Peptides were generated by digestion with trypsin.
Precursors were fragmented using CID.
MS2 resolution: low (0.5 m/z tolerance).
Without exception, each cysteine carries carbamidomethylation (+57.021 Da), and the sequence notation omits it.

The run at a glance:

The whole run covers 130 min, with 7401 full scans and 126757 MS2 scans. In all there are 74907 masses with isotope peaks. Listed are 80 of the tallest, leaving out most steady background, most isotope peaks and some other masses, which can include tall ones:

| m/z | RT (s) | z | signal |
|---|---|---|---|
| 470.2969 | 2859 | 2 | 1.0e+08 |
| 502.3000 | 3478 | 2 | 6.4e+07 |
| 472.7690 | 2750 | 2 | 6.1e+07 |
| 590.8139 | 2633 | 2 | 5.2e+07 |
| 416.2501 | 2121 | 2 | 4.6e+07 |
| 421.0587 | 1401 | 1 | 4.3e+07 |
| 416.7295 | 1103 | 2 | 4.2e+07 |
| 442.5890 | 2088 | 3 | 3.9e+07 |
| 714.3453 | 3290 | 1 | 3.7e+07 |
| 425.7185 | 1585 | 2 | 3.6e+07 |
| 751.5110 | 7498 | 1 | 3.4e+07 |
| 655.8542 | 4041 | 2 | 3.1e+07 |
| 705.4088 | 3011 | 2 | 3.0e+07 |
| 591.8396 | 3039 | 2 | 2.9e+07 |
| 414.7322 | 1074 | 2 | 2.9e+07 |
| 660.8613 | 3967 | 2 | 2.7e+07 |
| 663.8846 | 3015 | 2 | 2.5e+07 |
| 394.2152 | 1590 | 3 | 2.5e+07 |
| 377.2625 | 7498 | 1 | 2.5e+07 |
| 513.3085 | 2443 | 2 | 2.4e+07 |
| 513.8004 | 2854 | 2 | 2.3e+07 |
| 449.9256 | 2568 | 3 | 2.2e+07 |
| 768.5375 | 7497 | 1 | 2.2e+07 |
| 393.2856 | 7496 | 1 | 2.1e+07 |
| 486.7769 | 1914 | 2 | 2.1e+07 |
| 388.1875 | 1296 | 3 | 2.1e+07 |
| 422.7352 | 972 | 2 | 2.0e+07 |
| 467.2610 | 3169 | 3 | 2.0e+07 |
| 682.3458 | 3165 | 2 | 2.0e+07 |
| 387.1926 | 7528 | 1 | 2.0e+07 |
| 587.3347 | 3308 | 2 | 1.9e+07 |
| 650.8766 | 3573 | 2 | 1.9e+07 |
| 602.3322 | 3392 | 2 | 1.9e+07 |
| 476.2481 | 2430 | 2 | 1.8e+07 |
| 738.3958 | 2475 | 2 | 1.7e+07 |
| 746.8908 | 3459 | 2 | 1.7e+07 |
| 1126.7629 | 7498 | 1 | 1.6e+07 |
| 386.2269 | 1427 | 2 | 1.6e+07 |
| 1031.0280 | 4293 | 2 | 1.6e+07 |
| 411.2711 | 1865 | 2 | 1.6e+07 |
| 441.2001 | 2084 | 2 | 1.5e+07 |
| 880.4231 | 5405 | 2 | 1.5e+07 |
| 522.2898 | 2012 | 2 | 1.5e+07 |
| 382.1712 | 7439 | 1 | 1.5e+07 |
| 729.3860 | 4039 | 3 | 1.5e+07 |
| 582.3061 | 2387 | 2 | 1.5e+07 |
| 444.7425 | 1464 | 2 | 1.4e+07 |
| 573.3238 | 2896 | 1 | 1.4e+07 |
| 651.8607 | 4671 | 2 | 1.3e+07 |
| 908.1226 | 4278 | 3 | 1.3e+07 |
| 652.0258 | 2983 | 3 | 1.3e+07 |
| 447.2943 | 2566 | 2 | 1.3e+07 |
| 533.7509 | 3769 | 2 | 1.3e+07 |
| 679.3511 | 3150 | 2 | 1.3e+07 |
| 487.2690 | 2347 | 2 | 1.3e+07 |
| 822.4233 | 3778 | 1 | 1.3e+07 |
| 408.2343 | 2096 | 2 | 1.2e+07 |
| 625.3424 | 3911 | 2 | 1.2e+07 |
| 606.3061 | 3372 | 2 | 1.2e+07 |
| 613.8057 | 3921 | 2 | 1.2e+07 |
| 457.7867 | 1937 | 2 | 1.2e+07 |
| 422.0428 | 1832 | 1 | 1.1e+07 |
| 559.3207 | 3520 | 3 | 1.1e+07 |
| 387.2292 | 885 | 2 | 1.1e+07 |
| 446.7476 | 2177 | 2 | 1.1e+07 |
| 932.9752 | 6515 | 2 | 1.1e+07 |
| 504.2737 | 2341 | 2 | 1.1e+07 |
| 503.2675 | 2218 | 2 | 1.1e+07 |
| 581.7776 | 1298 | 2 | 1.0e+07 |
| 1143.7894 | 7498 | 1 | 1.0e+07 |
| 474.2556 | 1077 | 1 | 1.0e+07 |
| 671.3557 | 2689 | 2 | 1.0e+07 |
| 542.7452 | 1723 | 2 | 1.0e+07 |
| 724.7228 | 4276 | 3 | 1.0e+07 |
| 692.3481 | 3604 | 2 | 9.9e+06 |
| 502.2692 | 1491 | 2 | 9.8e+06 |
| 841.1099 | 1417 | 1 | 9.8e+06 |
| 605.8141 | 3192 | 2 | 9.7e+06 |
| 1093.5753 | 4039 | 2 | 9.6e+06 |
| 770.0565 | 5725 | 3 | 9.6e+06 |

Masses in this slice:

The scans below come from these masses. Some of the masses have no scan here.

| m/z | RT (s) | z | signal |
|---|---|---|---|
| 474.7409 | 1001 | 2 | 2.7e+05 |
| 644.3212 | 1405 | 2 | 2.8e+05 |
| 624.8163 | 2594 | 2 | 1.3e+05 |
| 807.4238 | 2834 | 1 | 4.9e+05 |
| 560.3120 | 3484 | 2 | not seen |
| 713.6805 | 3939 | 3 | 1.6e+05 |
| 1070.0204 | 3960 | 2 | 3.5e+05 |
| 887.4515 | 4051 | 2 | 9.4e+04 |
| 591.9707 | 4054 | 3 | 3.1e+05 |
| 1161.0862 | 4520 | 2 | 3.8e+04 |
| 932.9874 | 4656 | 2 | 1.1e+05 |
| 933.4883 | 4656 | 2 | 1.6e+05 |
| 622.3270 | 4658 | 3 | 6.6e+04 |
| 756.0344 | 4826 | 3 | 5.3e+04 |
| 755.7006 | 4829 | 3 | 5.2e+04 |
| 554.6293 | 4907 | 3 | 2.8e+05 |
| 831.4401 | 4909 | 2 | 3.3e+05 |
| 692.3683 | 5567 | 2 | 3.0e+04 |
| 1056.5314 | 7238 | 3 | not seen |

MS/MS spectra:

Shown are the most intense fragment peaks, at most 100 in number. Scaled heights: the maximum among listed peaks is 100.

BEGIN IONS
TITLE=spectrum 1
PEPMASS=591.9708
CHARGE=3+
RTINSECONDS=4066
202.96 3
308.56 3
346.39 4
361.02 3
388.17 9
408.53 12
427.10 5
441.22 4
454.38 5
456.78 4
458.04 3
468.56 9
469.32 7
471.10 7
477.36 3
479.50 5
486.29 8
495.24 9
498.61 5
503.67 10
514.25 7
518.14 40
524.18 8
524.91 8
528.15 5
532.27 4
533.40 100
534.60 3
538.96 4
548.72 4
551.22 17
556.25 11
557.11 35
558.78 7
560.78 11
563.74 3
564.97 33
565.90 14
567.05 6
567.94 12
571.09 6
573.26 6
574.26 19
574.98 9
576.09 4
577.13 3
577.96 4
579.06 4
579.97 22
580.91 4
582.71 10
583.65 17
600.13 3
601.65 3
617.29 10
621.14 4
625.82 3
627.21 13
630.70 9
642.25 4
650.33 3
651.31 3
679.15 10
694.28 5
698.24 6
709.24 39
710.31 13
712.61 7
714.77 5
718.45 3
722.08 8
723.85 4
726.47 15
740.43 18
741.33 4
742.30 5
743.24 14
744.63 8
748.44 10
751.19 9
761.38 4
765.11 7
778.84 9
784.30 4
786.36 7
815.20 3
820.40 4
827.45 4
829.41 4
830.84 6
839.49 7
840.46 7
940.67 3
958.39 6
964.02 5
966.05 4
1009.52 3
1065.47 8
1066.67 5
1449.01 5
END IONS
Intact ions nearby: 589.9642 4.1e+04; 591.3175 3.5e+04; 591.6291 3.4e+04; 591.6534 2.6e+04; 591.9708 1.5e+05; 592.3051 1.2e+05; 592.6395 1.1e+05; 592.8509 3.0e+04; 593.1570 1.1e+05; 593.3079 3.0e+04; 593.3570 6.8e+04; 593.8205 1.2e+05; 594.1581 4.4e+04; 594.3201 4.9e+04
Likeliest peptide: AAHMLGQPEVLDFFAK (confidence 90%)
Peak identities: 468.56: b9++, 495.24: y4-NH3+, 518.14: b10++, 524.18: b5+, 533.40: y9++, 574.26: b11++, 617.29: y11-NH3++ or y11-H2O++, 625.82: y11++, 627.21: y5+, 709.24: b7+, 710.31: b7+ isotope, 740.43: y6+, 741.33: y6+ isotope, 778.84: b14++, 839.49: y7+, 1065.47: y9+

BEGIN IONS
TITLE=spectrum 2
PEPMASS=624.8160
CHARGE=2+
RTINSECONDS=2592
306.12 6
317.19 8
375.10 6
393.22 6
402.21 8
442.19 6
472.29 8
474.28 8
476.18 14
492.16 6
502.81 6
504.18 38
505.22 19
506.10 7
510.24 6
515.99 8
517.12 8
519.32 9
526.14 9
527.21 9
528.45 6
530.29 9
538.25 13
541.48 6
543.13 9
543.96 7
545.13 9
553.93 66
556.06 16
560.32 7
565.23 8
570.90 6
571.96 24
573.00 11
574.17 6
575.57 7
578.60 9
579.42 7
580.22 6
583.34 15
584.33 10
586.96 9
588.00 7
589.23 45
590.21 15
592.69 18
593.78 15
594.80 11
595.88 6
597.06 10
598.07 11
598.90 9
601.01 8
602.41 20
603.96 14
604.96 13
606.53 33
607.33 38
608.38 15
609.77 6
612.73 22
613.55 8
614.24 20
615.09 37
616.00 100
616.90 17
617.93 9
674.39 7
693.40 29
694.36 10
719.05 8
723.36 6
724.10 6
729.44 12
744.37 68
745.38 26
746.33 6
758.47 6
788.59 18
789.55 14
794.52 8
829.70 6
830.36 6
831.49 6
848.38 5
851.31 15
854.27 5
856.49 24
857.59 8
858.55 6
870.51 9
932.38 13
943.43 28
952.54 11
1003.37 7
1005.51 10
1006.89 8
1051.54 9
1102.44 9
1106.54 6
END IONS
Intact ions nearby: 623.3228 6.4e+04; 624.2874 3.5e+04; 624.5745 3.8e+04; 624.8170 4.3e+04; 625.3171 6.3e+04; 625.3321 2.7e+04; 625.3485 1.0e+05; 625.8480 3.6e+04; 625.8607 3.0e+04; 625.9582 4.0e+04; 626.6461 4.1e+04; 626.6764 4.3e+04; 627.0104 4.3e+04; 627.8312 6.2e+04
Likeliest peptide: AAYSYYNVAVK (confidence 99%)
Peak identities: 306.12: b3+, 317.19: y3+, 375.10: b4-H2O+, 393.22: b4+, 530.29: y5+, 538.25: b5-H2O+, 553.93: y9++, 556.06: b5+, 589.23: y10++, 616.00: p-H2O++, 693.40: y6+, 694.36: y6+ isotope, 856.49: y7+, 857.59: y7+ isotope, 932.38: b8+, 943.43: y8+, 1003.37: b9+, 1102.44: b10+, 1106.54: y9+

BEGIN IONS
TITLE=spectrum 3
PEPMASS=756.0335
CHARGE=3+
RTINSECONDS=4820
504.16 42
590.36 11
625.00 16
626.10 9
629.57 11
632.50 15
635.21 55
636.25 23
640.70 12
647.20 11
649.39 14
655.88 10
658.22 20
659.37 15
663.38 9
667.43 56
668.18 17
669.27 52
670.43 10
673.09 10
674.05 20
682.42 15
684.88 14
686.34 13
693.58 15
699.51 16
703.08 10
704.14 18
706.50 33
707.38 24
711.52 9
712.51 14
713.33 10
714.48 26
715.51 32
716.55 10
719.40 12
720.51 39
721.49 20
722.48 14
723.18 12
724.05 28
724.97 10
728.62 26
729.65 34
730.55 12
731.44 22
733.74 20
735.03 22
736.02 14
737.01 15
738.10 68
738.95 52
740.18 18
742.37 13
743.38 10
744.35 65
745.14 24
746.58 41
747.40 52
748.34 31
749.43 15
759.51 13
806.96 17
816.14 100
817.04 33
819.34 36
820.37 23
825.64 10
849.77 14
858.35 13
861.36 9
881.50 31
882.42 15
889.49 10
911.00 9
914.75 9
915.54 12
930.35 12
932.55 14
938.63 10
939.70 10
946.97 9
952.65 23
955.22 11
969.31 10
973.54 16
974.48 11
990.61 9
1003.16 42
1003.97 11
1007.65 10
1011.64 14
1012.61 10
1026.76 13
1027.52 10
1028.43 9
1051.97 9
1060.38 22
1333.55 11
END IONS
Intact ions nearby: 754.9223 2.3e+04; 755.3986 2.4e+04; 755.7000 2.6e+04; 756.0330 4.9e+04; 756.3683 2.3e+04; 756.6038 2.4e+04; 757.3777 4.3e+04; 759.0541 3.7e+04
Likeliest peptide: FLTPNEDGVSMAALALMNQDK at M+1 (confidence 99%)
Peak identities: 504.16: y4+, 635.21: y5+, 636.25: y5+ isotope, 667.43: b13++, 748.34: y6+, 749.43: y6+ isotope, 759.51: b15++, 816.14: b16++, 819.34: y7+, 820.37: y7+ isotope, 881.50: b17++, 932.55: y8+, 938.63: b18++, 952.65: y18++, 1003.16: y19++, 1333.55: b13+

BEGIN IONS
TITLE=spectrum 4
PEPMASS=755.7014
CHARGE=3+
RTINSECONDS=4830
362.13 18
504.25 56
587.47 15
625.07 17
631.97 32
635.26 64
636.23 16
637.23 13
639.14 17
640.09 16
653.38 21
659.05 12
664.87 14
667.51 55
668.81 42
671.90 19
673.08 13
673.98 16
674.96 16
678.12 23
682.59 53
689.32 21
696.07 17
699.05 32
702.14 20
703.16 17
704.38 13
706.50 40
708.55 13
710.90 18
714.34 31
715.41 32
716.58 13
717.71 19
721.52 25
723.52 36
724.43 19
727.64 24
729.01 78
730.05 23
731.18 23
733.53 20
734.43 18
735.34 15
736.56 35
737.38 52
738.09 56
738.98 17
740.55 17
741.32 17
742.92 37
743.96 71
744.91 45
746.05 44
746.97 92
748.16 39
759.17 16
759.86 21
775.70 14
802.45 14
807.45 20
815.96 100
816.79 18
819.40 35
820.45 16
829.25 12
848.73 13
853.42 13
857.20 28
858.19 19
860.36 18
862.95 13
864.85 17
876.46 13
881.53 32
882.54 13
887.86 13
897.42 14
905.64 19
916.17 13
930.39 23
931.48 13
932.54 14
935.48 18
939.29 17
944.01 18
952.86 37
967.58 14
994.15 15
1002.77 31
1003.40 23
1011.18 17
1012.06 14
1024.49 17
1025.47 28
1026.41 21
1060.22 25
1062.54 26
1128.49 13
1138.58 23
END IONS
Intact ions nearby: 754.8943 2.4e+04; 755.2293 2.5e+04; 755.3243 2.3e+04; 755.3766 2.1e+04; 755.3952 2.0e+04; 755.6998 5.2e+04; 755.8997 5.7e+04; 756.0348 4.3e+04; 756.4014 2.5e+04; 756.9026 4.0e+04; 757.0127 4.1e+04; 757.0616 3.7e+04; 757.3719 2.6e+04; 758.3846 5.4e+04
Likeliest peptide: FLTPNEDGVSMAALALMNQDK (confidence 99%)
Peak identities: 362.13: b3+, 504.25: y4+, 631.97: b12++, 635.26: y5+, 636.23: y5+ isotope, 667.51: b13++, 815.96: b16++, 819.40: y7+, 820.45: y7+ isotope, 881.53: b17++, 932.54: y8+, 952.86: y18++, 1002.77: b19++ or y19++

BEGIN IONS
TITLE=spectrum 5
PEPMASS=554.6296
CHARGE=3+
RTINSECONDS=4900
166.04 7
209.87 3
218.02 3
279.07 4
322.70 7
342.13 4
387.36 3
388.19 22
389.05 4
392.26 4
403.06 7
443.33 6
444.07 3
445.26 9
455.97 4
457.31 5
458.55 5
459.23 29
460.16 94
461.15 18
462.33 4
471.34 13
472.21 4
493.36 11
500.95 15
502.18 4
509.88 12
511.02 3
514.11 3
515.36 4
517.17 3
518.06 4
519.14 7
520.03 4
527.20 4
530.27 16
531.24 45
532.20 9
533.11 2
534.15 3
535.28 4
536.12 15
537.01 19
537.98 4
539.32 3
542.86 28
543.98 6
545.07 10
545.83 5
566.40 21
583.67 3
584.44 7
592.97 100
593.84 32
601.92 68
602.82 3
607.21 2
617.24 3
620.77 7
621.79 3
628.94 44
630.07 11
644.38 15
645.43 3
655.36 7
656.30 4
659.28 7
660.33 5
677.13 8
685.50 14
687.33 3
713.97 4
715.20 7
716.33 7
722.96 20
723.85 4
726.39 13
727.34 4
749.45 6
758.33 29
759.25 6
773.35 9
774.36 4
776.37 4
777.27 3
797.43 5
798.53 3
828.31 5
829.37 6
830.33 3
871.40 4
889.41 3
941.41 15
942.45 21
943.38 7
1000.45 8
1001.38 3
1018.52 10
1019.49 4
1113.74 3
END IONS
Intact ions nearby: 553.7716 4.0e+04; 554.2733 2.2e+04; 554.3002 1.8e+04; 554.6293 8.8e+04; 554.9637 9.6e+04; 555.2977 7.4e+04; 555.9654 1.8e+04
Likeliest peptide: EYLAAEVLELAGNAAK (confidence 99%)
Peak identities: 218.02: y2+, 388.19: b3-H2O+, 389.05: b3-H2O+ isotope, 403.06: y4+, 445.26: b8++, 459.23: b4-H2O+, 460.16: y5+, 461.15: y5+ isotope, 493.36: y10++, 500.95: b9-H2O++, 509.88: b9++, 530.27: b5-H2O+, 531.24: y6+, 532.20: y6+ isotope, 566.40: b10++, 592.97: b11-H2O++ or y12++, 601.92: b11++, 628.94: y13++, 644.38: y7+, 645.43: y7+ isotope, 659.28: b6-H2O+, 677.13: b6+, 685.50: y14++, 722.96: b14++, 773.35: y8+, 774.36: y8+ isotope, 776.37: b7+, 777.27: b7+ isotope, 889.41: b8+, 1018.52: b9+, 1019.49: b9+ isotope

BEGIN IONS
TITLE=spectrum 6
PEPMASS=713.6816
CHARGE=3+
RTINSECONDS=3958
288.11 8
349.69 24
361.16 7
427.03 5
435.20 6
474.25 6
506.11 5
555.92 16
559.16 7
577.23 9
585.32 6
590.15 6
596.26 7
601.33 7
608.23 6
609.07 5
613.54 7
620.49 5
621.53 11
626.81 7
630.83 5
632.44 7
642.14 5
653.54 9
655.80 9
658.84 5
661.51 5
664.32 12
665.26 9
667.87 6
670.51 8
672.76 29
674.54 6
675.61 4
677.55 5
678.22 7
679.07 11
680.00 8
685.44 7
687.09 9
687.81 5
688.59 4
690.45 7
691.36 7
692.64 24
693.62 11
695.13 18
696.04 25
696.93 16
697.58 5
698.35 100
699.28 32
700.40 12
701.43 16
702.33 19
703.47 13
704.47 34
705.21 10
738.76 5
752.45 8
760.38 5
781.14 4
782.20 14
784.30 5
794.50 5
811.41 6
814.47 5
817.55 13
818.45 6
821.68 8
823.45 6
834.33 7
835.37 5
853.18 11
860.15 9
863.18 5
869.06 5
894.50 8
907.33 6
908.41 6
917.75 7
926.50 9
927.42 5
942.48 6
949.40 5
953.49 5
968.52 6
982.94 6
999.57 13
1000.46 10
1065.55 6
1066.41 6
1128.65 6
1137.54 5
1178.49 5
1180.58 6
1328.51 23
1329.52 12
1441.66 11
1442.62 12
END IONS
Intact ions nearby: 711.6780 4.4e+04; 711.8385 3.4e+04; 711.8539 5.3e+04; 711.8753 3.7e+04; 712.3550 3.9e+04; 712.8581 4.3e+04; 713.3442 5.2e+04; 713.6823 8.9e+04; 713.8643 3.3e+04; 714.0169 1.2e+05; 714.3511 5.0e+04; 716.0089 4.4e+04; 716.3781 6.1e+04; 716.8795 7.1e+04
Likeliest peptide: SEAFAASGLDYTDIPNAQIR (confidence 99%)
Peak identities: 349.69: y6++, 435.20: b4+, 506.11: b5+, 577.23: b6+, 601.33: y5+, 653.54: y11++, 655.80: b13-H2O++, 664.32: b7+, 698.35: y6+, 699.28: y6+ isotope, 782.20: y14++, 811.41: y7+, 817.55: y15++, 834.33: b9+, 853.18: y16++, 926.50: y8+ or y17++, 949.40: b10+, 1328.51: b13+, 1329.52: b13+ isotope, 1441.66: b14+, 1442.62: b14+ isotope

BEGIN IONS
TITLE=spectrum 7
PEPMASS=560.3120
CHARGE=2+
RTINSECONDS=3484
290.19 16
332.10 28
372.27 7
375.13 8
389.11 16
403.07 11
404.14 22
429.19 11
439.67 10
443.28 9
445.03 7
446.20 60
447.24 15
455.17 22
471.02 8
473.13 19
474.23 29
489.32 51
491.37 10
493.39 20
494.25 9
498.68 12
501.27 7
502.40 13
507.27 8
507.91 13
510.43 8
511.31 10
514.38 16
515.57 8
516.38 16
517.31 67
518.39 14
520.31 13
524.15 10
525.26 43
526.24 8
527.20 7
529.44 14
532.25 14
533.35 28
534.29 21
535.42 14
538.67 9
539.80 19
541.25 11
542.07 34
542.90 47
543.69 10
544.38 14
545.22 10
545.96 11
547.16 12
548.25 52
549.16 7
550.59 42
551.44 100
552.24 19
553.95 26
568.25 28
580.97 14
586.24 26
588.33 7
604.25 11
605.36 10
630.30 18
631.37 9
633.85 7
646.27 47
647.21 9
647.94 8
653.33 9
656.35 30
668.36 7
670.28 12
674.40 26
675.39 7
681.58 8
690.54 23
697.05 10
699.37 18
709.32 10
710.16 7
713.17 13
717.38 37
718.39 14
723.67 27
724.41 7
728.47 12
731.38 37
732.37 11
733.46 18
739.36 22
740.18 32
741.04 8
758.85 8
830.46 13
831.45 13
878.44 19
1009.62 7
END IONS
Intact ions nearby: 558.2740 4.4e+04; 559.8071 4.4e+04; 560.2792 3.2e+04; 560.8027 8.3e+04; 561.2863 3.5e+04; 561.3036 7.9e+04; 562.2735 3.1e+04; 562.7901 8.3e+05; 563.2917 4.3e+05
Likeliest peptide: AAFLASLGVDR (confidence 99%)
Peak identities: 290.19: y2+ or b3+, 372.27: y3-NH3+, 375.13: a4+, 389.11: y3+, 429.19: y4-NH3+, 446.20: y4+, 447.24: y4+ isotope, 474.23: b5+, 489.32: y9++, 525.26: y10++, 541.25: y5-H2O+, 551.44: p-H2O++, 646.27: y6+, 647.21: y6+ isotope, 656.35: b7-H2O+, 674.40: b7+, 675.39: b7+ isotope, 699.37: y7-H2O+, 717.38: y7+, 718.39: y7+ isotope, 731.38: b8+, 732.37: b8+ isotope, 830.46: y8+ or b9+

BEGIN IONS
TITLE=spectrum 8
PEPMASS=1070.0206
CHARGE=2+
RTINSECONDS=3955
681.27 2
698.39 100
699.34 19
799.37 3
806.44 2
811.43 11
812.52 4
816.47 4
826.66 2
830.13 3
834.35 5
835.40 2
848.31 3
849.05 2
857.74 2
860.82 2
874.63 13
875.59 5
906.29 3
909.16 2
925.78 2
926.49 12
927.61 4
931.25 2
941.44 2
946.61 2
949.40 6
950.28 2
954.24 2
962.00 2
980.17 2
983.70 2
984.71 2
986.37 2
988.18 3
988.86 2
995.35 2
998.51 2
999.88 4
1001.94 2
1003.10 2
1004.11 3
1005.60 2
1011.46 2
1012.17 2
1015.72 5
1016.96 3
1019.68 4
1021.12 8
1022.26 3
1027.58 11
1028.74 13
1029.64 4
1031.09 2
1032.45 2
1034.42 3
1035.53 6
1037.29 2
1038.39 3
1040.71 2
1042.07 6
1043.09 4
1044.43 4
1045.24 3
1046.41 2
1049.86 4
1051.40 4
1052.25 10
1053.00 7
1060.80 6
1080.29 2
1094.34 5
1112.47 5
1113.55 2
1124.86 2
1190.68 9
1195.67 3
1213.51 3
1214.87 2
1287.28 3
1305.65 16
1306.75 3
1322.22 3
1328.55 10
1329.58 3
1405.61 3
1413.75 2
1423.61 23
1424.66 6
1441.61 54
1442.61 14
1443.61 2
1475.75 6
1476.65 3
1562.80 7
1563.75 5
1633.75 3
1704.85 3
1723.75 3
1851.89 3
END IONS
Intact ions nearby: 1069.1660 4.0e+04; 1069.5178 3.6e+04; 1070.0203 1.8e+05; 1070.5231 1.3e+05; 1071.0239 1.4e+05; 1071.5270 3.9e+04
The same neutral mass as scan 6, at another charge and at about the same time. Recurring here: that scan's b9+, b10+, b13+, b14+, y6+ and y7+.
Likeliest peptide: SEAFAASGLDYTDIPNAQIR (confidence 99%)
Peak identities: 698.39: y6+, 699.34: y6+ isotope, 811.43: y7+, 812.52: y7+ isotope, 816.47: b9-H2O+, 834.35: b9+, 835.40: b9+ isotope, 926.49: y8+, 927.61: y8+ isotope, 949.40: b10+, 950.28: b10+ isotope, 1027.58: y9+, 1112.47: b11+, 1113.55: b11+ isotope, 1190.68: y10+, 1213.51: b12+, 1305.65: y11+, 1306.75: y11+ isotope, 1328.55: b13+, 1329.58: b13+ isotope, 1423.61: b14-H2O+, 1424.66: b14-H2O+ isotope, 1441.61: b14+, 1442.61: b14+ isotope, 1475.75: y13+, 1476.65: y13+ isotope, 1562.80: y14+, 1563.75: y14+ isotope, 1633.75: y15+, 1704.85: y16+, 1723.75: b17+

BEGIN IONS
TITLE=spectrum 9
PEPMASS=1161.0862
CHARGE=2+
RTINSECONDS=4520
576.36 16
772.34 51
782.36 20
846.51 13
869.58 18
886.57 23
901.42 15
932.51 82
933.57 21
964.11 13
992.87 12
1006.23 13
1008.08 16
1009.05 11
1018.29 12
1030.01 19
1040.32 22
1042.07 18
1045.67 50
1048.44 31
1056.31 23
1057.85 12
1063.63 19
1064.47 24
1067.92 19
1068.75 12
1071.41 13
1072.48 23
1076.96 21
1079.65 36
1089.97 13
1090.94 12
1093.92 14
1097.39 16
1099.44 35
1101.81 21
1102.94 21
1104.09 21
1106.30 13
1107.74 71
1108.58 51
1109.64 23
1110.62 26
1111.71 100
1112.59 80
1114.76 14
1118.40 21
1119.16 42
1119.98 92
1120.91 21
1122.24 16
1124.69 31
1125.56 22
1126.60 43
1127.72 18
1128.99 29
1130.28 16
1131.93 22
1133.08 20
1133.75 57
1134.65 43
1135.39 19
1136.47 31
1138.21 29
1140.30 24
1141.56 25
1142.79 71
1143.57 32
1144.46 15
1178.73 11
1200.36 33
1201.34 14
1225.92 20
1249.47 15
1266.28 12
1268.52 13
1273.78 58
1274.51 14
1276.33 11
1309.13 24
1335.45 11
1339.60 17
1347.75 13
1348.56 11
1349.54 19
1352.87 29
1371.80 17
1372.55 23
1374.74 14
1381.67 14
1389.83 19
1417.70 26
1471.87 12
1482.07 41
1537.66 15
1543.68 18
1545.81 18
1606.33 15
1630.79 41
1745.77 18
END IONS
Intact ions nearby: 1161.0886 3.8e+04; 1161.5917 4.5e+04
Likeliest peptide: LM(+15.99)TSELSGNVIDICPVGALTSK (confidence 90%)
Peak identities: 576.36: y6+, 772.34: y8+, 932.51: y9+, 933.57: y9+ isotope, 1045.67: y10+, 1048.44: b10+, 1273.78: y12+, 1372.55: y13+ or b13-NH3+, 1389.83: b13+, 1543.68: y15+, 1630.79: y16+, 1745.77: b16+

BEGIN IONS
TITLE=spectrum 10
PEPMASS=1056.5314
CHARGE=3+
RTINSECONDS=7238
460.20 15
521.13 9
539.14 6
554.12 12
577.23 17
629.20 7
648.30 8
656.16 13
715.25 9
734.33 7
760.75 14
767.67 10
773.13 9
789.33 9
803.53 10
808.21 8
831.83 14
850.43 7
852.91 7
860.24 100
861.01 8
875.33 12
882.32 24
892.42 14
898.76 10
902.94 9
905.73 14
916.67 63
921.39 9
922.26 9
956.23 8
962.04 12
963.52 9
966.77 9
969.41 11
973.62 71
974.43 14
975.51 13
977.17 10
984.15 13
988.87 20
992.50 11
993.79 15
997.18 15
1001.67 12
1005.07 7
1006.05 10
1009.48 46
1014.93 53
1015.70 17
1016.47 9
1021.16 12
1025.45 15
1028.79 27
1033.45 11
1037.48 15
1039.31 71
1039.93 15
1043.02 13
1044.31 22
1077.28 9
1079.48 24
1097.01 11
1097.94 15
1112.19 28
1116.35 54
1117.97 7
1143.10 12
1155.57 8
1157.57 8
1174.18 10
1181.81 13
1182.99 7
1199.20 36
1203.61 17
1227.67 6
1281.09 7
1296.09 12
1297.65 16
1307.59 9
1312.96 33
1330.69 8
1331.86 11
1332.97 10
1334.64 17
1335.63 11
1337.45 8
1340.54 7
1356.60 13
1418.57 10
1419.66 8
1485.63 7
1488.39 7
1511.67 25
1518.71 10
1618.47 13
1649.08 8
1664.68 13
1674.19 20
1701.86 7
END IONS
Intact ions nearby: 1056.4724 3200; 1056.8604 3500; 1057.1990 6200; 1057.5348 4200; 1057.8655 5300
Likeliest peptide: PAPGAAPDEVAGGLMEIAAIYEALGDLDEALK (confidence 90%)
Peak identities: 460.20: y4+, 803.53: y7+, 852.91: y16++, 860.24: y8+ or b19++, 916.67: b20++, 973.62: y9+, 974.43: y9+ isotope, 1033.45: b12+, 1039.31: y19++, 1097.01: y21++, 1097.94: b23++, 1155.57: y11-H2O+, 1181.81: y23++, 1203.61: b14+, 1334.64: b15+, 1335.63: b15+ isotope

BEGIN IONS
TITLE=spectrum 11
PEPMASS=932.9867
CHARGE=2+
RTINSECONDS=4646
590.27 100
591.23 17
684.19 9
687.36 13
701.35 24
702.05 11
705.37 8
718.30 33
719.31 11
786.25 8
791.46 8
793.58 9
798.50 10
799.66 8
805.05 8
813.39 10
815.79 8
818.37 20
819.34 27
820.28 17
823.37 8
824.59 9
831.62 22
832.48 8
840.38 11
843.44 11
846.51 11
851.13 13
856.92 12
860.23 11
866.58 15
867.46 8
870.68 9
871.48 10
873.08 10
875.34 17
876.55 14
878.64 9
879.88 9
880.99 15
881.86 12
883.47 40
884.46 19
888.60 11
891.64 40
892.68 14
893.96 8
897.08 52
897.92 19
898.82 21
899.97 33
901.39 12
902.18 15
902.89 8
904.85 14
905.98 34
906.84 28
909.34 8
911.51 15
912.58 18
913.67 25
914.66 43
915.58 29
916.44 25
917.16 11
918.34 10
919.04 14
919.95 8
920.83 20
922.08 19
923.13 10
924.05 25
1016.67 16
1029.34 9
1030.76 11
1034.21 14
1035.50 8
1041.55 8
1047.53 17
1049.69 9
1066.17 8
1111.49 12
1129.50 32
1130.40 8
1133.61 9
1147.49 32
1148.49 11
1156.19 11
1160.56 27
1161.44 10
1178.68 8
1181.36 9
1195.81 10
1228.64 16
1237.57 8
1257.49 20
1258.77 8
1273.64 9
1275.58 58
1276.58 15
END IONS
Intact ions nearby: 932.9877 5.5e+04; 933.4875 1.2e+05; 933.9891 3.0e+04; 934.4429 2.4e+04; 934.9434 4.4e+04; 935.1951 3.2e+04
Likeliest peptide: VTEDFILDTIQPAFQK (confidence 99%)
Peak identities: 590.27: y5+, 591.23: y5+ isotope, 687.36: b6-H2O+, 701.35: y6-NH3+, 705.37: b6+, 718.30: y6+, 719.31: y6+ isotope, 813.39: y7-H2O+, 818.37: b7+, 883.47: y15++, 924.05: p-H2O++, 1047.53: y9+, 1129.50: b10-H2O+, 1130.40: b10-H2O+ isotope, 1147.49: b10+, 1148.49: b10+ isotope, 1160.56: y10+, 1161.44: y10+ isotope, 1273.64: y11+, 1275.58: b11+, 1276.58: b11+ isotope

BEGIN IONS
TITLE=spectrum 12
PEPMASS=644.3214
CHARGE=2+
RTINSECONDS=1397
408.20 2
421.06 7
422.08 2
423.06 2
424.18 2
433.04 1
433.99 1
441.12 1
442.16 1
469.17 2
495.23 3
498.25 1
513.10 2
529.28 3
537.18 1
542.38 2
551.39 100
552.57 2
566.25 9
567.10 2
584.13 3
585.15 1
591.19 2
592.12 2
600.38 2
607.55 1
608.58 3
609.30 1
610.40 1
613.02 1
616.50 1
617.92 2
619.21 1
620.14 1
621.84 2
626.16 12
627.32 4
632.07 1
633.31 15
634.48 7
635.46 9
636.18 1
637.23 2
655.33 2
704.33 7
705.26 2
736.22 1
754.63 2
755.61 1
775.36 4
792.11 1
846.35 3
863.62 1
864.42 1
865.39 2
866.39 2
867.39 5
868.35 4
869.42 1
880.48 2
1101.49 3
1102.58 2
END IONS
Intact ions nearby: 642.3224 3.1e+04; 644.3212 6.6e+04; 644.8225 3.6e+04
Likeliest peptide: SVPSAAAAPQCTK (confidence 99%)
Peak identities: 495.23: b6-H2O+, 513.10: b6+, 551.39: y11++, 566.25: b7-H2O+, 567.10: b7-H2O+ isotope, 584.13: b7+, 585.15: b7+ isotope, 633.31: y5+, 634.48: y5+ isotope, 635.46: p-H2O++, 704.33: y6+, 705.26: y6+ isotope, 775.36: y7+, 846.35: y8+, 1101.49: y11+, 1102.58: y11+ isotope

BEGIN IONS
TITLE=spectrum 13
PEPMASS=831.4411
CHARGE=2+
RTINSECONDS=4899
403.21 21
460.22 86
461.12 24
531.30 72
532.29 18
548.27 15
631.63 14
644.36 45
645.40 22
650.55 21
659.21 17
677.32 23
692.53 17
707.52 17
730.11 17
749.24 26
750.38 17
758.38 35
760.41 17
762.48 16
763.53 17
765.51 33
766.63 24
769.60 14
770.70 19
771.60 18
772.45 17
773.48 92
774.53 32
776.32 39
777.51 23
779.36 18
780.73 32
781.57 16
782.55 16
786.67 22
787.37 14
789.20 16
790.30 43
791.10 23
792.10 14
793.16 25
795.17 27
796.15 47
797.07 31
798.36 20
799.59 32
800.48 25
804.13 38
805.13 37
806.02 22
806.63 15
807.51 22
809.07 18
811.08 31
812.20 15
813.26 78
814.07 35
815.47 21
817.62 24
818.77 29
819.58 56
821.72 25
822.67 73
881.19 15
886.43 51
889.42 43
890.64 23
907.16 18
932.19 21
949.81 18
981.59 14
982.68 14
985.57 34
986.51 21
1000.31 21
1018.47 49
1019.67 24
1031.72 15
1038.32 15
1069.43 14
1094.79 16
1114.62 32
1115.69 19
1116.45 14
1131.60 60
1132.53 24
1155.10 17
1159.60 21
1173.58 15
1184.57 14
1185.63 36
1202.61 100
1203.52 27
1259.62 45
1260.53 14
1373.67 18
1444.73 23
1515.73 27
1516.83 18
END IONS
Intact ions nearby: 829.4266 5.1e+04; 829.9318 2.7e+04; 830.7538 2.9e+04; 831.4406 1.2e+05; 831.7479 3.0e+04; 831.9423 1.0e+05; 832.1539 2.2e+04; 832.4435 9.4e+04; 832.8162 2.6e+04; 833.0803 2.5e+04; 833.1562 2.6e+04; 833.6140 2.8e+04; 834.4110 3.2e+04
The same neutral mass as scan 5, in a different charge state and at about the same time. Recurring here: that scan's b7+, b8+, b9+, y4+, y5+, y6+, y7+ and y8+.
Likeliest peptide: EYLAAEVLELAGNAAK (confidence 99%)
Peak identities: 403.21: y4+, 460.22: y5+, 461.12: y5+ isotope, 531.30: y6+, 532.29: y6+ isotope, 548.27: b5+, 644.36: y7+, 645.40: y7+ isotope, 659.21: b6-H2O+, 677.32: b6+, 758.38: b7-H2O+, 773.48: y8+, 774.53: y8+ isotope, 776.32: b7+, 777.51: b7+ isotope, 822.67: p-H2O++, 886.43: y9+, 889.42: b8+, 985.57: y10+, 986.51: y10+ isotope, 1018.47: b9+, 1114.62: y11+, 1115.69: y11+ isotope, 1131.60: b10+, 1132.53: b10+ isotope, 1184.57: b11-H2O+, 1185.63: y12+, 1202.61: b11+, 1203.52: b11+ isotope, 1259.62: b12+, 1260.53: b12+ isotope, 1373.67: b13+, 1444.73: b14+, 1515.73: b15+, 1516.83: b15+ isotope

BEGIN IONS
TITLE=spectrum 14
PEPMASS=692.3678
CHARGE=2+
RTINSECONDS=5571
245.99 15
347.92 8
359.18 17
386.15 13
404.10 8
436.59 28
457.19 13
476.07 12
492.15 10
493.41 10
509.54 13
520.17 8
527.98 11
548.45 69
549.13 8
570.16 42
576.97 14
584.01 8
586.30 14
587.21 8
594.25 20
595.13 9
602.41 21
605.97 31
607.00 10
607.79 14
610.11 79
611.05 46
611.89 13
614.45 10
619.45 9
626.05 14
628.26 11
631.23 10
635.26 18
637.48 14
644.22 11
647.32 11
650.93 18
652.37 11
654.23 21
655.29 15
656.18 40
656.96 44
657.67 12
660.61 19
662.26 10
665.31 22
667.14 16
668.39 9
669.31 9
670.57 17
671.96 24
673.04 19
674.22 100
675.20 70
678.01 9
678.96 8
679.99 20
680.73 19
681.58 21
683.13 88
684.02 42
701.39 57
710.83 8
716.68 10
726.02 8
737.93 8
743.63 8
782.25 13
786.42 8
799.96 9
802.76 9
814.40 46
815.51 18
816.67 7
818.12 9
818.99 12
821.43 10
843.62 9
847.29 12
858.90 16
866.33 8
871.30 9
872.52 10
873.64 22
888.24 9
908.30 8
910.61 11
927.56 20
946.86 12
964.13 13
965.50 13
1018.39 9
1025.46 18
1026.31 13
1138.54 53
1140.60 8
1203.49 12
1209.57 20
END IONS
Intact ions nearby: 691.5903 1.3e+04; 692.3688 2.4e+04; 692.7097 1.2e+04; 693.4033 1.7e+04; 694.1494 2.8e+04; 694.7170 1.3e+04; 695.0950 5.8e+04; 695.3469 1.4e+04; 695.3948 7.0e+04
Likeliest peptide: (+42.01)-MDPALLDNIIAR (confidence 99%)
Peak identities: 245.99: y2+, 359.18: y3+, 386.15: b3+, 457.19: b4+, 548.45: y10++, 570.16: b5+, 586.30: y5+, 605.97: y11++, 665.31: b6-H2O+, 683.13: p-H2O++, 701.39: y6+, 814.40: y7+, 815.51: y7+ isotope, 927.56: y8+, 1025.46: b9+, 1026.31: b9+ isotope, 1138.54: b10+, 1209.57: b11+

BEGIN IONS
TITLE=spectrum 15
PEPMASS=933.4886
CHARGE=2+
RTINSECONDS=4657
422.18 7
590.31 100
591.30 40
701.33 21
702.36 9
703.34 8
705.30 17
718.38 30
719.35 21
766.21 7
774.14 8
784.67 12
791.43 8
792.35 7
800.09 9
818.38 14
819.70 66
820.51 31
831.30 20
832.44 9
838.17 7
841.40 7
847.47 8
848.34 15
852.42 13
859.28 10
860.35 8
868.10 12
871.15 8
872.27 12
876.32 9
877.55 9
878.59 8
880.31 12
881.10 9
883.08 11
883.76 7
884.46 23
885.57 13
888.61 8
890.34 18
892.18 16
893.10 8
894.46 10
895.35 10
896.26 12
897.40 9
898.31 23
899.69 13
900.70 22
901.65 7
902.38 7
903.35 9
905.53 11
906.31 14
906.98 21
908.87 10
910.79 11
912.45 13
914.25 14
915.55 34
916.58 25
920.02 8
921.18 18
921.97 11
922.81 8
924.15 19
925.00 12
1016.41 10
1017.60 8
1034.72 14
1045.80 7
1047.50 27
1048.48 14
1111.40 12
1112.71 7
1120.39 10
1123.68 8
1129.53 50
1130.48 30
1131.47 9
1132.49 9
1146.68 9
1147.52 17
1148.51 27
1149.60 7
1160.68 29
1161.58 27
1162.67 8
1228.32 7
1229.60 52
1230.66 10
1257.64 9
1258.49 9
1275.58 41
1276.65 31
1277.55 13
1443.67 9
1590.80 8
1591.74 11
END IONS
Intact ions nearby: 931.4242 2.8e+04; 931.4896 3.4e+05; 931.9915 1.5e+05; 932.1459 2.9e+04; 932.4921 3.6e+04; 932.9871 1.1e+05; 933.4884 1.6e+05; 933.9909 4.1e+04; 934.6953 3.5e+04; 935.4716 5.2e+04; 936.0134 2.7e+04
Likeliest peptide: VTEDFILDTIQPAFQK at M+1 (confidence 99%)
Peak identities: 422.18: y3+, 590.31: y5+, 591.30: y5+ isotope, 701.33: y6-NH3+, 702.36: y6-NH3+ isotope, 705.30: b6+, 718.38: y6+, 818.38: b7+, 831.30: y7+, 832.44: y7+ isotope, 924.15: p-H2O++, 1016.41: b9-H2O+, 1047.50: y9+, 1048.48: y9+ isotope, 1129.53: b10-H2O+, 1130.48: b10-H2O+ isotope, 1147.52: b10+, 1160.68: y10+, 1161.58: y10+ isotope, 1257.64: b11-H2O+, 1258.49: b11-H2O+ isotope, 1275.58: b11+, 1276.65: b11+ isotope, 1443.67: b13+, 1590.80: b14+

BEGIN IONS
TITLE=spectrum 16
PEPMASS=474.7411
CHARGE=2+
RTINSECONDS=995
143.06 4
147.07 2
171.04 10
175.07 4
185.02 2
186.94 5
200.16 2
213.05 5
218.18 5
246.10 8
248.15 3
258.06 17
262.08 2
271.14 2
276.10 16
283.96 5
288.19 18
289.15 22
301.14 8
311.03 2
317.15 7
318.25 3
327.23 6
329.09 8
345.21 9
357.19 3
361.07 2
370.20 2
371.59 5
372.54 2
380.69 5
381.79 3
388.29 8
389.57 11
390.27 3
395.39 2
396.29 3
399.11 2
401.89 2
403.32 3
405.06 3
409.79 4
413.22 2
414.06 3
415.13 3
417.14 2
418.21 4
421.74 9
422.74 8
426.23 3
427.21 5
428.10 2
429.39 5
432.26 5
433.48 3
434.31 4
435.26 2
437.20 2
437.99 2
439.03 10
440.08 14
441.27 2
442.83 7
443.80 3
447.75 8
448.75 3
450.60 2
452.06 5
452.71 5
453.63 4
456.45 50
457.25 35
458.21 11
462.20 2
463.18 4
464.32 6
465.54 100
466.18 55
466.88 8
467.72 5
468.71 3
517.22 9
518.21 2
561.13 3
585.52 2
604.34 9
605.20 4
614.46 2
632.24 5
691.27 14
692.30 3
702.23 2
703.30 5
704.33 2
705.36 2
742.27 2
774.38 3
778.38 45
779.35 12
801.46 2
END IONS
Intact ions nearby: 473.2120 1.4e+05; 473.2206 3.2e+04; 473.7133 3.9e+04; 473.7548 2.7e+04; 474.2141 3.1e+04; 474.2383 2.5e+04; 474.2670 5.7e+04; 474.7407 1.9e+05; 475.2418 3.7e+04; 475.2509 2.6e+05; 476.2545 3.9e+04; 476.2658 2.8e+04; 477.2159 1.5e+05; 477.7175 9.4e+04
Likeliest peptide: GLSSSEAAAR (confidence 99%)
Peak identities: 143.06: a2+, 171.04: b2+, 175.07: y1+, 246.10: y2+, 258.06: b3+, 327.23: b4-H2O+, 345.21: b4+, 388.29: y4+, 389.57: y8++, 432.26: b5+, 465.54: p-H2O++, 517.22: y5+, 518.21: y5+ isotope, 604.34: y6+, 605.20: y6+ isotope, 632.24: b7+, 691.27: y7+, 692.30: y7+ isotope, 703.30: b8+, 704.33: b8+ isotope, 774.38: b9+, 778.38: y8+, 779.35: y8+ isotope

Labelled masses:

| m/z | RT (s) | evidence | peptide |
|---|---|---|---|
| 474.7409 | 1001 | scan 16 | GLSSSEAAAR |
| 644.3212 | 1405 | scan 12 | SVPSAAAAPQCTK |
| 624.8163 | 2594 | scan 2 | AAYSYYNVAVK |
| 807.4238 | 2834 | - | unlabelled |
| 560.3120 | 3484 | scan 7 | AAFLASLGVDR |
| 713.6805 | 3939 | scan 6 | SEAFAASGLDYTDIPNAQIR |
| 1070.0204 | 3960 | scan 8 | SEAFAASGLDYTDIPNAQIR |
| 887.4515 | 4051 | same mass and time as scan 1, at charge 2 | AAHMLGQPEVLDFFAK |
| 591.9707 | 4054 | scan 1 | AAHMLGQPEVLDFFAK |
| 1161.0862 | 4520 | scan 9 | LM(+15.99)TSELSGNVIDICPVGALTSK |
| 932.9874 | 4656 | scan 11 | VTEDFILDTIQPAFQK |
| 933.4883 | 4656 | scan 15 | VTEDFILDTIQPAFQK at M+1 |
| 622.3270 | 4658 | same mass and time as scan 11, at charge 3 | VTEDFILDTIQPAFQK |
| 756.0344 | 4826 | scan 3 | FLTPNEDGVSMAALALMNQDK at M+1 |
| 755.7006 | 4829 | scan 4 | FLTPNEDGVSMAALALMNQDK |
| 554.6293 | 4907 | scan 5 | EYLAAEVLELAGNAAK |
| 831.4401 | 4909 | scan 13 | EYLAAEVLELAGNAAK |
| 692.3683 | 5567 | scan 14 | (+42.01)-MDPALLDNIIAR |
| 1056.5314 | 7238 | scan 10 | PAPGAAPDEVAGGLMEIAAIYEALGDLDEALK |